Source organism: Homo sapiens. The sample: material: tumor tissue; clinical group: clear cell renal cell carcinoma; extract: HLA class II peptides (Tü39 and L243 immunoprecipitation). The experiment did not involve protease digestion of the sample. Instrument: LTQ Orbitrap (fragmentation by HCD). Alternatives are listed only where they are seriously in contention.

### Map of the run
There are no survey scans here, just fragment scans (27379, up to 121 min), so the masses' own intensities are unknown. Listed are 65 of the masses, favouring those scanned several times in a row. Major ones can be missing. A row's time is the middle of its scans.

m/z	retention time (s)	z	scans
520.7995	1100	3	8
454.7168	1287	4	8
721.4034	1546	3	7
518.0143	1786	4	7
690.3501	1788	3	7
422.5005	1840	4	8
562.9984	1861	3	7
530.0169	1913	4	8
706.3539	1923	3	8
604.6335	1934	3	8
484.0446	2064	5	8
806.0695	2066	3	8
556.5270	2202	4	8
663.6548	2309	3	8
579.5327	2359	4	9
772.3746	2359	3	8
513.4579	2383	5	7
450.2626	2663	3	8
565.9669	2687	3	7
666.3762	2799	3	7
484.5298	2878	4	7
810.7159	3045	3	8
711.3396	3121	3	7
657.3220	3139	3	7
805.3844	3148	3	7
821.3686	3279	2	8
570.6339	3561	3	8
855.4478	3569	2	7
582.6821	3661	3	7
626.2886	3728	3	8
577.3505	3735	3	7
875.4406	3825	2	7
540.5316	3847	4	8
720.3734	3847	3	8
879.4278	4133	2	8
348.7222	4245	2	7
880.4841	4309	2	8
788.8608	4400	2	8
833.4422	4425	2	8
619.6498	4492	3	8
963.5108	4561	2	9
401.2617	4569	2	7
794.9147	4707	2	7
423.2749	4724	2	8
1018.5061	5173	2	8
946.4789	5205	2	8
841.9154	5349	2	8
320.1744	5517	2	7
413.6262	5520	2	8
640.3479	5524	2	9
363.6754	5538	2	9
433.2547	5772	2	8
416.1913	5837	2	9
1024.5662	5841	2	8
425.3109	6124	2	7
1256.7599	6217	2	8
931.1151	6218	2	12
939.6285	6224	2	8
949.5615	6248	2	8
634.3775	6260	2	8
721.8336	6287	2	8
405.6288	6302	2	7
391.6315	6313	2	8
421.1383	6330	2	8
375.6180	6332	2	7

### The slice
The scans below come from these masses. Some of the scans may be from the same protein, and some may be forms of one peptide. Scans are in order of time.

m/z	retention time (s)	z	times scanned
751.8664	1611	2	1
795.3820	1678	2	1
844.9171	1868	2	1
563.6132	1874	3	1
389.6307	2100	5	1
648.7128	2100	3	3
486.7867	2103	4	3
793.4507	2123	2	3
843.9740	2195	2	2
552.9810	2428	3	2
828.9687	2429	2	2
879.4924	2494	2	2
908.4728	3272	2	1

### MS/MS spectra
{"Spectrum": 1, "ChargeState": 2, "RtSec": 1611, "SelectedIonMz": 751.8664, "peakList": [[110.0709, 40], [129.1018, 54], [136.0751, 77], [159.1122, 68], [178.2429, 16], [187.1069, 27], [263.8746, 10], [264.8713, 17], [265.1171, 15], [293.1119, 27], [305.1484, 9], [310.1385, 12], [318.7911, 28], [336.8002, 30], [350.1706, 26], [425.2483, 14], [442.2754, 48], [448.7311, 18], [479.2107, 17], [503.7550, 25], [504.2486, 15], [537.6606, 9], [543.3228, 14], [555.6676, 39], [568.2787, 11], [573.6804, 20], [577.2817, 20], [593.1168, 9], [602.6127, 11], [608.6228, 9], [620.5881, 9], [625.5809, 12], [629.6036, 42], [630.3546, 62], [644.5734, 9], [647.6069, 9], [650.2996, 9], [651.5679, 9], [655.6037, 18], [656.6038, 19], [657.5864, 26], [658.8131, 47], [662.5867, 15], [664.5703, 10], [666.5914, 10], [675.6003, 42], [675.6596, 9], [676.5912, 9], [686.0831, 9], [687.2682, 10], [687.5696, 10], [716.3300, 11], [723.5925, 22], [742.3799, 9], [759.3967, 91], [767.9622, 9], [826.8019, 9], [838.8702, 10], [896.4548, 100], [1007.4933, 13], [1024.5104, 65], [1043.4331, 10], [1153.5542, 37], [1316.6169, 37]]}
Fragment ions: 110.0709 = imm. H, 136.0751 = imm. Y, 159.1122 = a2, 187.1069 = b2, 265.1171 = internal-YE-CO, 293.1119 = internal-YE, 350.1706 = b3, 425.2483 = y4-NH3, 442.2754 = y4, 448.7311 = y8++, 479.2107 = b4, 503.7550 = y9-H2O++, 504.2486 = y9-NH3++, 543.3228 = y5, 568.2787 = y10-H2O++, 577.2817 = y10++, 630.3546 = y6, 650.2996 = y11-NH3++, 658.8131 = y11++, 759.3967 = y7, 896.4548 = y8, 1007.4933 = y9-NH3, 1024.5104 = y9, 1043.4331 = b9-H2O, 1153.5542 = y10, 1316.6169 = y11
Top candidate: SVYEQHESTPLRG, secure

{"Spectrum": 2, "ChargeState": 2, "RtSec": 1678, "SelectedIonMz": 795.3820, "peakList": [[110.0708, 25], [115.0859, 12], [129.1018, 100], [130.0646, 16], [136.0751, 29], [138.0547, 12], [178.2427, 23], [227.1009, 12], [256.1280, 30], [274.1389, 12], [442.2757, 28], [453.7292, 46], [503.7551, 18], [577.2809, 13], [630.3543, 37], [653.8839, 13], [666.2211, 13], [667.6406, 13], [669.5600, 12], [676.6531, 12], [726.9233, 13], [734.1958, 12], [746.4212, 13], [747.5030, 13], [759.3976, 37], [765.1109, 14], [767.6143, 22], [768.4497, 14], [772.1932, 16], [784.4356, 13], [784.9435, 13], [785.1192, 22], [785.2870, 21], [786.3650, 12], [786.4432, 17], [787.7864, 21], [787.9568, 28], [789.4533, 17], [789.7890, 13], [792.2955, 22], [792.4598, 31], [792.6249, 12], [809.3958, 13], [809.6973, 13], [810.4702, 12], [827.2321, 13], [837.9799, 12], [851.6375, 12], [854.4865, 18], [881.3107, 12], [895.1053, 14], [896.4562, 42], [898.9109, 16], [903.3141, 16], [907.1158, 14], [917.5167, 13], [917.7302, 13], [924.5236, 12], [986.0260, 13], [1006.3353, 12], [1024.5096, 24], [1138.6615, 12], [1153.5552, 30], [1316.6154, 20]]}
Compared with scan 1, this peptide measures about 87.03 Da heavier. Shared peaks include that scan's y4, y6, y7, y8, y9, y10, y10++ and y11. Moved by the same mass: scan 1's b2 to 274.1389 (b3 here).
Fragment ions: 110.0708 = imm. H, 136.0751 = imm. Y, 256.1280 = b3-H2O, 274.1389 = b3, 442.2757 = y4, 503.7551 = y9-H2O++, 577.2809 = y10++, 630.3543 = y6, 759.3976 = y7, 896.4562 = y8, 1024.5096 = y9, 1153.5552 = y10, 1316.6154 = y11
Top candidate: SSVYEQHESTPLRG, secure

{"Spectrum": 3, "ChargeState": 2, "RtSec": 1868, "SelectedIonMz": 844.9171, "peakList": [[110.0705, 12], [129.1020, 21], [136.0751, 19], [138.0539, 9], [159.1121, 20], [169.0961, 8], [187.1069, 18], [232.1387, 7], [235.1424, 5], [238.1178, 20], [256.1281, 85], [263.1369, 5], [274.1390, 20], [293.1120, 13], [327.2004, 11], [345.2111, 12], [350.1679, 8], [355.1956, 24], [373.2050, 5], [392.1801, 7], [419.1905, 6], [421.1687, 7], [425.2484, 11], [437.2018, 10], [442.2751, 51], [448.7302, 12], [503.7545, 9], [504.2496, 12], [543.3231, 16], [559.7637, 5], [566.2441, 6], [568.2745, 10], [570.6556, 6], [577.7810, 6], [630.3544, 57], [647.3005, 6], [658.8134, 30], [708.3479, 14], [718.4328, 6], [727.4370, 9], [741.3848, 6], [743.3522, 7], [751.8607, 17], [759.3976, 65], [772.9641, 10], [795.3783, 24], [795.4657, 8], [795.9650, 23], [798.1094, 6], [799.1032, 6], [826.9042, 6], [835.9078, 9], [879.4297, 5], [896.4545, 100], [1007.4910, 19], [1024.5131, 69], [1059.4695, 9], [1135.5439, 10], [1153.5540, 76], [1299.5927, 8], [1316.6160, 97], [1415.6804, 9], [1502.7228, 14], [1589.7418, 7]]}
Relative to scan 2, this peptide measures about 99.07 Da heavier. Shared peaks include scan 2's y4, y6, y7, y8, y9, y10 and y11. Shifted by that mass: scan 2's b3 to 373.2050 (b4 here).
Fragment ions: 110.0705 = imm. H, 136.0751 = imm. Y, 159.1121 = a2, 169.0961 = b2-H2O, 187.1069 = b2, 232.1387 = y2, 235.1424 = internal-VY-CO, 256.1281 = b3-H2O, 263.1369 = internal-VY, 274.1390 = b3, 293.1120 = internal-YE, 345.2111 = a4, 350.1679 = internal-SVY, 355.1956 = b4-H2O, 373.2050 = b4, 392.1801 = internal-VYE, 421.1687 = internal-YEQ, 425.2484 = y4-NH3, 437.2018 = internal-SSVY, 442.2751 = y4, 448.7302 = y8++, 503.7545 = y9-H2O++, 504.2496 = y9-NH3++, 543.3231 = y5, 568.2745 = y10-H2O++, 630.3544 = y6, 647.3005 = b6-H2O, 658.8134 = y11++, 708.3479 = y12++, 741.3848 = y7-H2O, 743.3522 = y13-NH3++, 751.8607 = y13++, 759.3976 = y7, 795.3783 = y14++, 835.9078 = precursor-H2O++, 879.4297 = y8-NH3, 896.4545 = y8, 1007.4910 = y9-NH3, 1024.5131 = y9, 1059.4695 = b9, 1135.5439 = y10-H2O, 1153.5540 = y10, 1299.5927 = y11-NH3, 1316.6160 = y11, 1415.6804 = y12, 1502.7228 = y13, 1589.7418 = y14
Top candidate: VSSVYEQHESTPLRG, secure

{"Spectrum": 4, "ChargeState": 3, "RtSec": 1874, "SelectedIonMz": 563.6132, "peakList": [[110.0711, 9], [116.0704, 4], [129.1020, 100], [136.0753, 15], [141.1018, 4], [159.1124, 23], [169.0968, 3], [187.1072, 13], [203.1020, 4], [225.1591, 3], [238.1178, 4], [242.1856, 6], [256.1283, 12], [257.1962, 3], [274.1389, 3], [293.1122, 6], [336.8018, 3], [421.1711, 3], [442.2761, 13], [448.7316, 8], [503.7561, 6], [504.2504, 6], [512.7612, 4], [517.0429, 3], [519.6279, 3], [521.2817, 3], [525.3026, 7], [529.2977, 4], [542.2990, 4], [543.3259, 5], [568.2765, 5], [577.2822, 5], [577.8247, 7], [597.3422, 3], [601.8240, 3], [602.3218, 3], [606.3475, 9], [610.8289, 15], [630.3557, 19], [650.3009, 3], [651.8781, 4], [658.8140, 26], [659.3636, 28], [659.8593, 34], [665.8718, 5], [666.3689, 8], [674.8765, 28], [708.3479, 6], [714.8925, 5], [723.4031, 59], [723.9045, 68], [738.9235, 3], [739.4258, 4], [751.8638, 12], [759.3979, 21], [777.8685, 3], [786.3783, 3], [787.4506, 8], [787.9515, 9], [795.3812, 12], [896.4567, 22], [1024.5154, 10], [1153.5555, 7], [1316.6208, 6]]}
The same neutral mass as scan 3, in a different charge state and at about the same time. Shared peaks include scan 3's y8++, y9, y10, y11, y11++, y12++, y13++ and y14++.
Fragment ions: 110.0711 = imm. H, 136.0753 = imm. Y, 159.1124 = a2, 169.0968 = b2-H2O, 187.1072 = b2, 256.1283 = b3-H2O, 274.1389 = b3, 421.1711 = internal-YEQ, 442.2761 = y4, 448.7316 = y8++, 503.7561 = y9-H2O++, 504.2504 = y9-NH3++, 512.7612 = y9++, 543.3259 = y5, 568.2765 = y10-H2O++, 577.2822 = y10++, 630.3557 = y6, 650.3009 = y11-NH3++, 658.8140 = y11++, 708.3479 = y12++, 751.8638 = y13++, 759.3979 = y7, 786.3783 = y14-H2O++, 795.3812 = y14++, 896.4567 = y8, 1024.5154 = y9, 1153.5555 = y10, 1316.6208 = y11
Top candidate: VSSVYEQHESTPLRG, secure

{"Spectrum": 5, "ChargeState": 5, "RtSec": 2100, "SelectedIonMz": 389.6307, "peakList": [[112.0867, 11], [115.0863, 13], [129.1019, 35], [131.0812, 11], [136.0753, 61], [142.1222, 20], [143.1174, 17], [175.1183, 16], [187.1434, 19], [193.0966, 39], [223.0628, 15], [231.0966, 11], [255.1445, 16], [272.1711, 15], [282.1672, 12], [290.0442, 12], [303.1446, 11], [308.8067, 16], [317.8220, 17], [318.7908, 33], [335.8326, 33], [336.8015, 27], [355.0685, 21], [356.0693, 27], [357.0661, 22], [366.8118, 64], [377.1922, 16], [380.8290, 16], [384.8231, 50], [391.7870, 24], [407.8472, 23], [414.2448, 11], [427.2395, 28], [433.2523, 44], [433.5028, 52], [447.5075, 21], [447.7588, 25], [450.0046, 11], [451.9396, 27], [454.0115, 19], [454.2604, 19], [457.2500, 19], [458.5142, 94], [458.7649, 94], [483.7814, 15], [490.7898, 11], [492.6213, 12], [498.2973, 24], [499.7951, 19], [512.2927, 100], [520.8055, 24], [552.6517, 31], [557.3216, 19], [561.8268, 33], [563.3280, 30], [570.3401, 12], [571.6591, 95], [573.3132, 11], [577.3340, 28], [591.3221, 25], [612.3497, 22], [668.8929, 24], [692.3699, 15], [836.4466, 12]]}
Fragment ions: 112.0867 = imm. R-NH3, 136.0753 = imm. Y, 175.1183 = y1, 187.1434 = a2, 255.1445 = y2-NH3, 272.1711 = y2, 377.1922 = internal-GYR, 414.2448 = y11+++, 427.2395 = y7-NH3++, 433.2523 = internal-YRL, 451.9396 = y12+++, 457.2500 = y4, 483.7814 = y8-NH3++, 512.2927 = y9-NH3++, 520.8055 = y9++, 561.8268 = y10-NH3++, 563.3280 = a5, 570.3401 = y10++, 573.3132 = b5-H2O, 577.3340 = y15+++, 591.3221 = b5, 612.3497 = y11-NH3++, 668.8929 = y12-NH3++
Top candidate: ITGYRLTVGLTRRGQPR, secure

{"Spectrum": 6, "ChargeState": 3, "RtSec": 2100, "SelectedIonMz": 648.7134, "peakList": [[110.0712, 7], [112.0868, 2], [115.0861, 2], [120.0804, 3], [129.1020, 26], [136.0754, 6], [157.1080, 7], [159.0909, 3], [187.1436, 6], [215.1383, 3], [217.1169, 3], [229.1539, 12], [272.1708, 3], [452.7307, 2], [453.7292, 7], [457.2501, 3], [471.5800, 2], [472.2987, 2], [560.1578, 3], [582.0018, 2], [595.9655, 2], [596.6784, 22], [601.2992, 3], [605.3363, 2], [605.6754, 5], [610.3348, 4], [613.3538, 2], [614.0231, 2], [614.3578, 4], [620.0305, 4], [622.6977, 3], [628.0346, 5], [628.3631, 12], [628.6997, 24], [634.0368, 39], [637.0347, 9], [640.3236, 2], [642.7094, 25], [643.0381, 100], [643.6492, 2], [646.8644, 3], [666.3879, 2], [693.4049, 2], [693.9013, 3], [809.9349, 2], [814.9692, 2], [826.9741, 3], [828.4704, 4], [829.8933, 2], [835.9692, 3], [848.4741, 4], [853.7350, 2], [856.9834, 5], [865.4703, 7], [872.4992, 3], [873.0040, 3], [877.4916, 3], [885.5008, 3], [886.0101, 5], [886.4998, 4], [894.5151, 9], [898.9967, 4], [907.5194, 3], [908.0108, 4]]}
Fragment ions: 112.0868 = imm. R-NH3, 136.0754 = imm. Y, 157.1080 = y1-H2O, 187.1436 = a2, 215.1383 = b2, 272.1708 = y2, 457.2501 = y4, 613.3538 = y5, 642.7094 = precursor-H2O+++, 643.0381 = precursor-NH3+++, 666.3879 = b12++, 828.4704 = b15-NH3++, 856.9834 = y15-NH3++, 885.5008 = b16++, 886.0101 = b16++ M+1, 886.4998 = b8-H2O, 907.5194 = y16-NH3++
Top candidate: ITGYRLTVGLTRRGQPR, probable

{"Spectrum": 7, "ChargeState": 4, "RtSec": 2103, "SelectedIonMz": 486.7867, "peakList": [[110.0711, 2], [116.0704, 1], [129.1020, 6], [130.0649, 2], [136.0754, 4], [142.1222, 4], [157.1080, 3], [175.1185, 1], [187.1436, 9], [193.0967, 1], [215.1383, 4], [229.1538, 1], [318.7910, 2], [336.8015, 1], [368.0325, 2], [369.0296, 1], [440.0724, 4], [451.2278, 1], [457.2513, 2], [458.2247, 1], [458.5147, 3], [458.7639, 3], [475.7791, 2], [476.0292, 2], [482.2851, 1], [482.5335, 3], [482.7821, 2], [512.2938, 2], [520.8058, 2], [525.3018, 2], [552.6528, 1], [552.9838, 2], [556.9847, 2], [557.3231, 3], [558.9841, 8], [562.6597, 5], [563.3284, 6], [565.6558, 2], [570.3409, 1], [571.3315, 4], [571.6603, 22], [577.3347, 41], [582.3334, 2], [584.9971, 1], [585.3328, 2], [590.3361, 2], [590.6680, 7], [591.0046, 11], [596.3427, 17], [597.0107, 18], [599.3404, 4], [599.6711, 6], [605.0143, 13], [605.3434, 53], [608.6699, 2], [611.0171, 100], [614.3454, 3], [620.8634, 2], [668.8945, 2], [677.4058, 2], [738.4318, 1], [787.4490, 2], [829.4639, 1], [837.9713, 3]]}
Same neutral mass as scan 5, in a different charge state and at about the same time. Shared peaks include that scan's y1, y4, y9++, y10++ and y15+++.
Fragment ions: 136.0754 = imm. Y, 157.1080 = y1-H2O, 175.1185 = y1, 187.1436 = a2, 215.1383 = b2, 457.2513 = y4, 458.5147 = y16++++, 458.7639 = y16++++ M+1, 482.2851 = precursor-H2O++++, 482.5335 = precursor-NH3++++, 482.7821 = precursor-NH3++++ M+1, 512.2938 = y9-NH3++, 520.8058 = y9++, 570.3409 = y10++, 577.3347 = y15+++, 611.0171 = y16+++, 620.8634 = y11++, 668.8945 = y12-NH3++, 677.4058 = y12++, 787.4490 = b7-H2O
Top candidate: ITGYRLTVGLTRRGQPR, secure

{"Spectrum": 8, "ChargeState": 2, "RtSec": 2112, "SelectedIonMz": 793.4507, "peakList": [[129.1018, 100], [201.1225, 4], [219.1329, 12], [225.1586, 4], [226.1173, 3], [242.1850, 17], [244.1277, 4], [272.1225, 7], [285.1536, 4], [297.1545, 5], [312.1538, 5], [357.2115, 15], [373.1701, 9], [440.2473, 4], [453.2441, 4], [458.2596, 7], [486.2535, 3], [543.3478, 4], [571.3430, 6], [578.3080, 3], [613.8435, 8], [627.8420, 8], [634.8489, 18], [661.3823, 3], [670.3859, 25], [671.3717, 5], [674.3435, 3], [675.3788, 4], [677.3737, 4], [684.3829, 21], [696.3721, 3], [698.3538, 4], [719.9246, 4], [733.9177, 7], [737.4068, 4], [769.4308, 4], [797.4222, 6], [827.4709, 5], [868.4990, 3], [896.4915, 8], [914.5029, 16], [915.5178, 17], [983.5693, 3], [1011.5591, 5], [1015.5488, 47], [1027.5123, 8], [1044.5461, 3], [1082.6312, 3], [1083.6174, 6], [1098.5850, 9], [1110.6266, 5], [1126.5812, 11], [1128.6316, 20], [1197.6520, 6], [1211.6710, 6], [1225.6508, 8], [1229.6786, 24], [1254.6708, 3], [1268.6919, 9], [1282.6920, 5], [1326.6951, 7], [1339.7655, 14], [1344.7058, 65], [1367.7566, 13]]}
Fragment ions: 201.1225 = y2-H2O, 219.1329 = y2, 225.1586 = b2-NH3, 242.1850 = b2, 244.1277 = internal-KD, 285.1536 = internal-QGV, 297.1545 = internal-PAQ, 357.2115 = b3, 440.2473 = b4-H2O, 453.2441 = internal-PAQGV, 458.2596 = b4, 486.2535 = y5-NH3, 543.3478 = a5, 571.3430 = b5, 634.8489 = b12++, 671.3717 = y7, 675.3788 = b13-H2O++, 684.3829 = b13++, 733.9177 = b14++, 827.4709 = y8, 896.4915 = y9-H2O, 914.5029 = y9, 915.5178 = b8, 1015.5488 = y10, 1083.6174 = b10, 1110.6266 = y11-H2O, 1128.6316 = y11, 1211.6710 = b11, 1229.6786 = y12, 1268.6919 = b12, 1326.6951 = y13-H2O, 1339.7655 = a13, 1344.7058 = y13, 1367.7566 = b13
Top candidate: LKDTLTSRPAQGVVT, secure

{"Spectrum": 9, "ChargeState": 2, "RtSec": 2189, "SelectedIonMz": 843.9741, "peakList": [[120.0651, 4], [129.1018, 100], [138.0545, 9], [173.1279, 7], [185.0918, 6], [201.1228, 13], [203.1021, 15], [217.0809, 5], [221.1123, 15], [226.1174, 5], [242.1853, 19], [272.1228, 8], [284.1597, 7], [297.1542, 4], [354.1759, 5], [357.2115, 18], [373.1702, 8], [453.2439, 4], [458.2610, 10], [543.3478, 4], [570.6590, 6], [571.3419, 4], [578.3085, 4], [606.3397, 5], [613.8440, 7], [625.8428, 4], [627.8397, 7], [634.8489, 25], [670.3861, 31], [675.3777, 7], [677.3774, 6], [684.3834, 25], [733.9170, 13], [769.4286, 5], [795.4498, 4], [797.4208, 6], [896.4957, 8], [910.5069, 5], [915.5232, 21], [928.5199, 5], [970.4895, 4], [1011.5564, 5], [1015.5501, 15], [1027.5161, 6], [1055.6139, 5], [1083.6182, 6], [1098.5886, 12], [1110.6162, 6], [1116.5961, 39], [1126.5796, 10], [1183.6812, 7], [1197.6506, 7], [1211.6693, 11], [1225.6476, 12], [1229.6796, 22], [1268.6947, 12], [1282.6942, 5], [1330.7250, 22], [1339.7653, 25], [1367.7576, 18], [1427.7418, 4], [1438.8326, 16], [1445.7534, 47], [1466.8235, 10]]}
Compared with scan 8, the neutral mass is about 101.05 Da heavier. Shared peaks include scan 8's b8, b10, b11, b12, b12++, b13, b13++ and b14++. Shifted by that mass: that scan's y8 to 928.5199 (y9 here), y9 to 1015.5501 (y10 here), y10 to 1116.5961 (y11 here), y11 to 1229.6796 (y12 here), y12 to 1330.7250 (y13 here).
Fragment ions: 120.0651 = y1, 173.1279 = internal-VT-CO, 201.1228 = internal-VT, 203.1021 = y2-H2O, 217.0809 = internal-DT, 221.1123 = y2, 242.1853 = b2, 297.1542 = internal-PAQ, 354.1759 = internal-PAQG, 357.2115 = b3, 453.2439 = internal-PAQGV, 458.2610 = b4, 543.3478 = a5, 571.3419 = b5, 606.3397 = b11++, 625.8428 = b12-H2O++, 634.8489 = b12++, 684.3834 = b13++, 733.9170 = b14++, 910.5069 = y9-H2O, 915.5232 = b8, 928.5199 = y9, 1015.5501 = y10, 1055.6139 = a10, 1083.6182 = b10, 1098.5886 = y11-H2O, 1116.5961 = y11, 1183.6812 = a11, 1211.6693 = b11, 1229.6796 = y12, 1268.6947 = b12, 1330.7250 = y13, 1339.7653 = a13, 1367.7576 = b13, 1427.7418 = y14-H2O, 1438.8326 = a14, 1445.7534 = y14, 1466.8235 = b14
Top candidate: LKDTLTSRPAQGVVTT, secure

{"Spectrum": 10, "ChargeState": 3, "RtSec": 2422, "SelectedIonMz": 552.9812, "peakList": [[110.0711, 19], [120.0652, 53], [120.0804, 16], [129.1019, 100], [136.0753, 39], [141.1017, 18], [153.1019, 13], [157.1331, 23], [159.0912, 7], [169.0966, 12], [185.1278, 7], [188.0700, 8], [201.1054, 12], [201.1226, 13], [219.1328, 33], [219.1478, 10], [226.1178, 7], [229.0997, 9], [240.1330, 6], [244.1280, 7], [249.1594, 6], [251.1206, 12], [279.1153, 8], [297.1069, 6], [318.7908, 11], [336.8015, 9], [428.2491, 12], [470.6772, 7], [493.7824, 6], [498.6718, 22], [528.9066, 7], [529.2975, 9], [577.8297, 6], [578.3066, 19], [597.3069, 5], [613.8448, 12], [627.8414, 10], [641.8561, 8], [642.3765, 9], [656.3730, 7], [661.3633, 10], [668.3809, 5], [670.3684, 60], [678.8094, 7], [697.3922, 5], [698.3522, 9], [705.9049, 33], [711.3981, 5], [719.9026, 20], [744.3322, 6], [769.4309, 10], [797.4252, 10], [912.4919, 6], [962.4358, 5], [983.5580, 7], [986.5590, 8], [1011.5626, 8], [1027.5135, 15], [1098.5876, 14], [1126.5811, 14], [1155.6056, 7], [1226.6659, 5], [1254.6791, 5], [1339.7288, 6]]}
Compared with scan 8, the neutral mass is about 71.03 Da heavier. The peaks in common include scan 8's y2. Shifted by that mass: that scan's b3 to 428.2491 (b4 here), b4 to 529.2975 (b5 here), b5 to 642.3765 (b6 here), b8 to 986.5590 (b9 here), b12 to 1339.7288 (b13 here).
Fragment ions: 120.0652 = y1, 157.1331 = a2, 185.1278 = b2, 201.1226 = y2-H2O, 219.1328 = y2, 428.2491 = b4, 493.7824 = b9++, 529.2975 = b5, 577.8297 = b11++, 641.8561 = b12++, 642.3765 = b6, 661.3633 = b13-H2O++, 670.3684 = b13++, 719.9026 = b14++, 769.4309 = b15++, 986.5590 = b9, 1339.7288 = b13
Top candidate: ALKDTLTSRPAQGVVT, secure

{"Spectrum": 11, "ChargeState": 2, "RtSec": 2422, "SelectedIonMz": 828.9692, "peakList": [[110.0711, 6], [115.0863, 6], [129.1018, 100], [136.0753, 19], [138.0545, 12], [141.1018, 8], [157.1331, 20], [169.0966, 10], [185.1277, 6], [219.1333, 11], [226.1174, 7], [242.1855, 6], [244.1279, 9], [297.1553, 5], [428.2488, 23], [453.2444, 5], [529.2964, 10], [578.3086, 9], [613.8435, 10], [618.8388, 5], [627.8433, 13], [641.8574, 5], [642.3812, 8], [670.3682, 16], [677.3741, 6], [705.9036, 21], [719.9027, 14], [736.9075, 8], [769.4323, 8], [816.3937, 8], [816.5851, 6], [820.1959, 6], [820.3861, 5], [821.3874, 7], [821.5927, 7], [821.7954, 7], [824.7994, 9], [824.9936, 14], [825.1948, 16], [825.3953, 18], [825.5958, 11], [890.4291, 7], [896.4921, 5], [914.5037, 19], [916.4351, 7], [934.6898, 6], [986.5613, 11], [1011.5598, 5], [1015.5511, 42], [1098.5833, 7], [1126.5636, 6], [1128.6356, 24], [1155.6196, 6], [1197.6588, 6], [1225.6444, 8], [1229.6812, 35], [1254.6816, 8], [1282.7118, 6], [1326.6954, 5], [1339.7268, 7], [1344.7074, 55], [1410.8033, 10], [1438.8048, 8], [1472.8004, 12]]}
Same neutral mass as scan 10, in a different charge state and at about the same time. Recurring here: scan 10's b6, b9, b12++, b13, b13++, b14++, b15++ and y2.
Fragment ions: 141.1018 = internal-PA-CO, 157.1331 = a2, 169.0966 = internal-PA, 185.1277 = b2, 219.1333 = y2, 242.1855 = internal-LK, 244.1279 = internal-KD, 297.1553 = internal-PAQ, 428.2488 = b4, 453.2444 = internal-PAQGV, 529.2964 = b5, 641.8574 = b12++, 642.3812 = b6, 670.3682 = b13++, 719.9027 = b14++, 736.9075 = y14++, 769.4323 = b15++, 896.4921 = y9-H2O, 914.5037 = y9, 986.5613 = b9, 1015.5511 = y10, 1128.6356 = y11, 1229.6812 = y12, 1282.7118 = b12, 1326.6954 = y13-H2O, 1339.7268 = b13, 1344.7074 = y13, 1410.8033 = a14, 1438.8048 = b14, 1472.8004 = y14
Top candidate: ALKDTLTSRPAQGVVT, secure

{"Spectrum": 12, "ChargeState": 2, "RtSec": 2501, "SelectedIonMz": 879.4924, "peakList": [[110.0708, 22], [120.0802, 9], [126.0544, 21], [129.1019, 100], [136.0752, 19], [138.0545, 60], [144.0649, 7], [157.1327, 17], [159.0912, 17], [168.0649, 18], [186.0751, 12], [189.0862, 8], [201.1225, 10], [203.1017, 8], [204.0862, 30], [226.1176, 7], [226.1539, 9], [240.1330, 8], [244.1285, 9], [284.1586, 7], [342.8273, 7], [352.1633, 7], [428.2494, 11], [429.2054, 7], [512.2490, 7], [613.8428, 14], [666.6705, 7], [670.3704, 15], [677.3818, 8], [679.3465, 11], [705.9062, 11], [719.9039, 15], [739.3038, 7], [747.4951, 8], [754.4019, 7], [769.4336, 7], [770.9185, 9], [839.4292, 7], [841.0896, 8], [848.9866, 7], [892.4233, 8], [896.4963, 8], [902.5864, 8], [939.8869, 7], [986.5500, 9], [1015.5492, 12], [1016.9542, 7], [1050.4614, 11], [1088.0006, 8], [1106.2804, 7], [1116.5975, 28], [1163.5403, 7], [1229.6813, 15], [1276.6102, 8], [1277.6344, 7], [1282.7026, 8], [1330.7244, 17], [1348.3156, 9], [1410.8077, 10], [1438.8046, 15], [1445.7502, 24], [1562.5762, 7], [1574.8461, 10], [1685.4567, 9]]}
Compared with scan 9, this peptide measures about 71.04 Da heavier. The peaks in common include that scan's y10, y11, y12, y13 and y14. Moved by the same mass, divided by the ion's charge: that scan's b3 to 428.2494 (b4 here), b8 to 986.5500 (b9 here), b11 to 1282.7026 (b12 here), b12++ to 670.3704 (b13++ here), b13 to 1438.8046 (b14 here).
Fragment ions: 157.1327 = a2, 203.1017 = y2-H2O, 428.2494 = b4, 670.3704 = b13++, 719.9039 = b14++, 754.4019 = y8-H2O, 769.4336 = b15++, 986.5500 = b9, 1015.5492 = y10, 1116.5975 = y11, 1229.6813 = y12, 1282.7026 = b12, 1330.7244 = y13, 1410.8077 = a14, 1438.8046 = b14, 1445.7502 = y14
Top candidate: ALKDTLTSRPAQGVVTT, secure

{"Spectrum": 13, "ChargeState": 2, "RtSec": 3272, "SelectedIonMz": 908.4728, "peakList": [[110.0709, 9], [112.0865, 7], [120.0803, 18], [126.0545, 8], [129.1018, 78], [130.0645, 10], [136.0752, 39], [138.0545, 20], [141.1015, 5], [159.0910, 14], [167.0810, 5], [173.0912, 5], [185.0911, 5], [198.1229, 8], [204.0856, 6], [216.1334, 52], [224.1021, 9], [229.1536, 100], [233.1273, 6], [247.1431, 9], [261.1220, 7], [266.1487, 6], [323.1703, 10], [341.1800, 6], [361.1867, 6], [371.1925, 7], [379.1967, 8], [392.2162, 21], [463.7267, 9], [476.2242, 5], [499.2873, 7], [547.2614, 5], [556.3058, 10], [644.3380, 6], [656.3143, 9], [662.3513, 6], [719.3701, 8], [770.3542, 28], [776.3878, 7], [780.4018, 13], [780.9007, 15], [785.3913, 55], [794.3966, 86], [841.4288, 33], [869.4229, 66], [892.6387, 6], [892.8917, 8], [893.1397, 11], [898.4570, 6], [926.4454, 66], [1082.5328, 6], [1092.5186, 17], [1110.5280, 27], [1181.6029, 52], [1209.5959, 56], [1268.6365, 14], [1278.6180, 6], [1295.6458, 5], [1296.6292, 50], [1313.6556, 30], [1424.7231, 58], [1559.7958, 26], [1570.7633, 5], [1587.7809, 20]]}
Fragment ions: 112.0865 = imm. R-NH3, 136.0752 = imm. Y, 167.0810 = internal-PS-H2O, 185.0911 = internal-PS, 198.1229 = internal-SK-H2O, 216.1334 = internal-SK, 229.1536 = y2, 233.1273 = internal-YP-CO, 261.1220 = internal-YP, 341.1800 = internal-VGPS, 361.1867 = internal-SKY-H2O, 371.1925 = internal-PSVS, 379.1967 = internal-SKY, 392.2162 = y3, 463.7267 = b8++, 476.2242 = b4-NH3, 499.2873 = internal-PSVSK, 656.3143 = b5, 662.3513 = y12++, 770.3542 = b6, 785.3913 = b14-H2O++, 794.3966 = b14++, 841.4288 = a7, 869.4229 = b7, 926.4454 = b8, 1082.5328 = a10, 1092.5186 = b10-H2O, 1110.5280 = b10, 1181.6029 = a11, 1209.5959 = b11, 1268.6365 = a12, 1278.6180 = b12-H2O, 1296.6292 = b12, 1424.7231 = b13, 1559.7958 = a14, 1570.7633 = b14-NH3, 1587.7809 = b14
Top candidate: [Gln->pyro-Glu]-QPRQYNVGPSVSKYPL, secure

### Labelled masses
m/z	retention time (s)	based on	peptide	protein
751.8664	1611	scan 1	SVYEQHESTPLRG	FN1
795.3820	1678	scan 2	SSVYEQHESTPLRG	FN1
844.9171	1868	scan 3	VSSVYEQHESTPLRG	FN1
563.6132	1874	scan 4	VSSVYEQHESTPLRG	FN1
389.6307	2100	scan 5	ITGYRLTVGLTRRGQPR	FN1
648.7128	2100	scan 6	ITGYRLTVGLTRRGQPR	FN1
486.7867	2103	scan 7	ITGYRLTVGLTRRGQPR	FN1
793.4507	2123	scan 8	LKDTLTSRPAQGVVT	FN1
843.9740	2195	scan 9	LKDTLTSRPAQGVVTT	FN1
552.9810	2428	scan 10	ALKDTLTSRPAQGVVT	FN1
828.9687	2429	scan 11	ALKDTLTSRPAQGVVT	FN1
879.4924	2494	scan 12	ALKDTLTSRPAQGVVTT	FN1
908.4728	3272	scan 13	[Gln->pyro-Glu]-QPRQYNVGPSVSKYPL	FN1

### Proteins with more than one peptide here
- Scans 1, 2, 3, 4, 5, 6, 7, 8, 9, 10, 11, 12 and 13: 9 peptides of Fibronectin (FN1, P02751). These scans cover residues 1024-1053, 1429-1443 and 1885-1901 of its 2477 residues.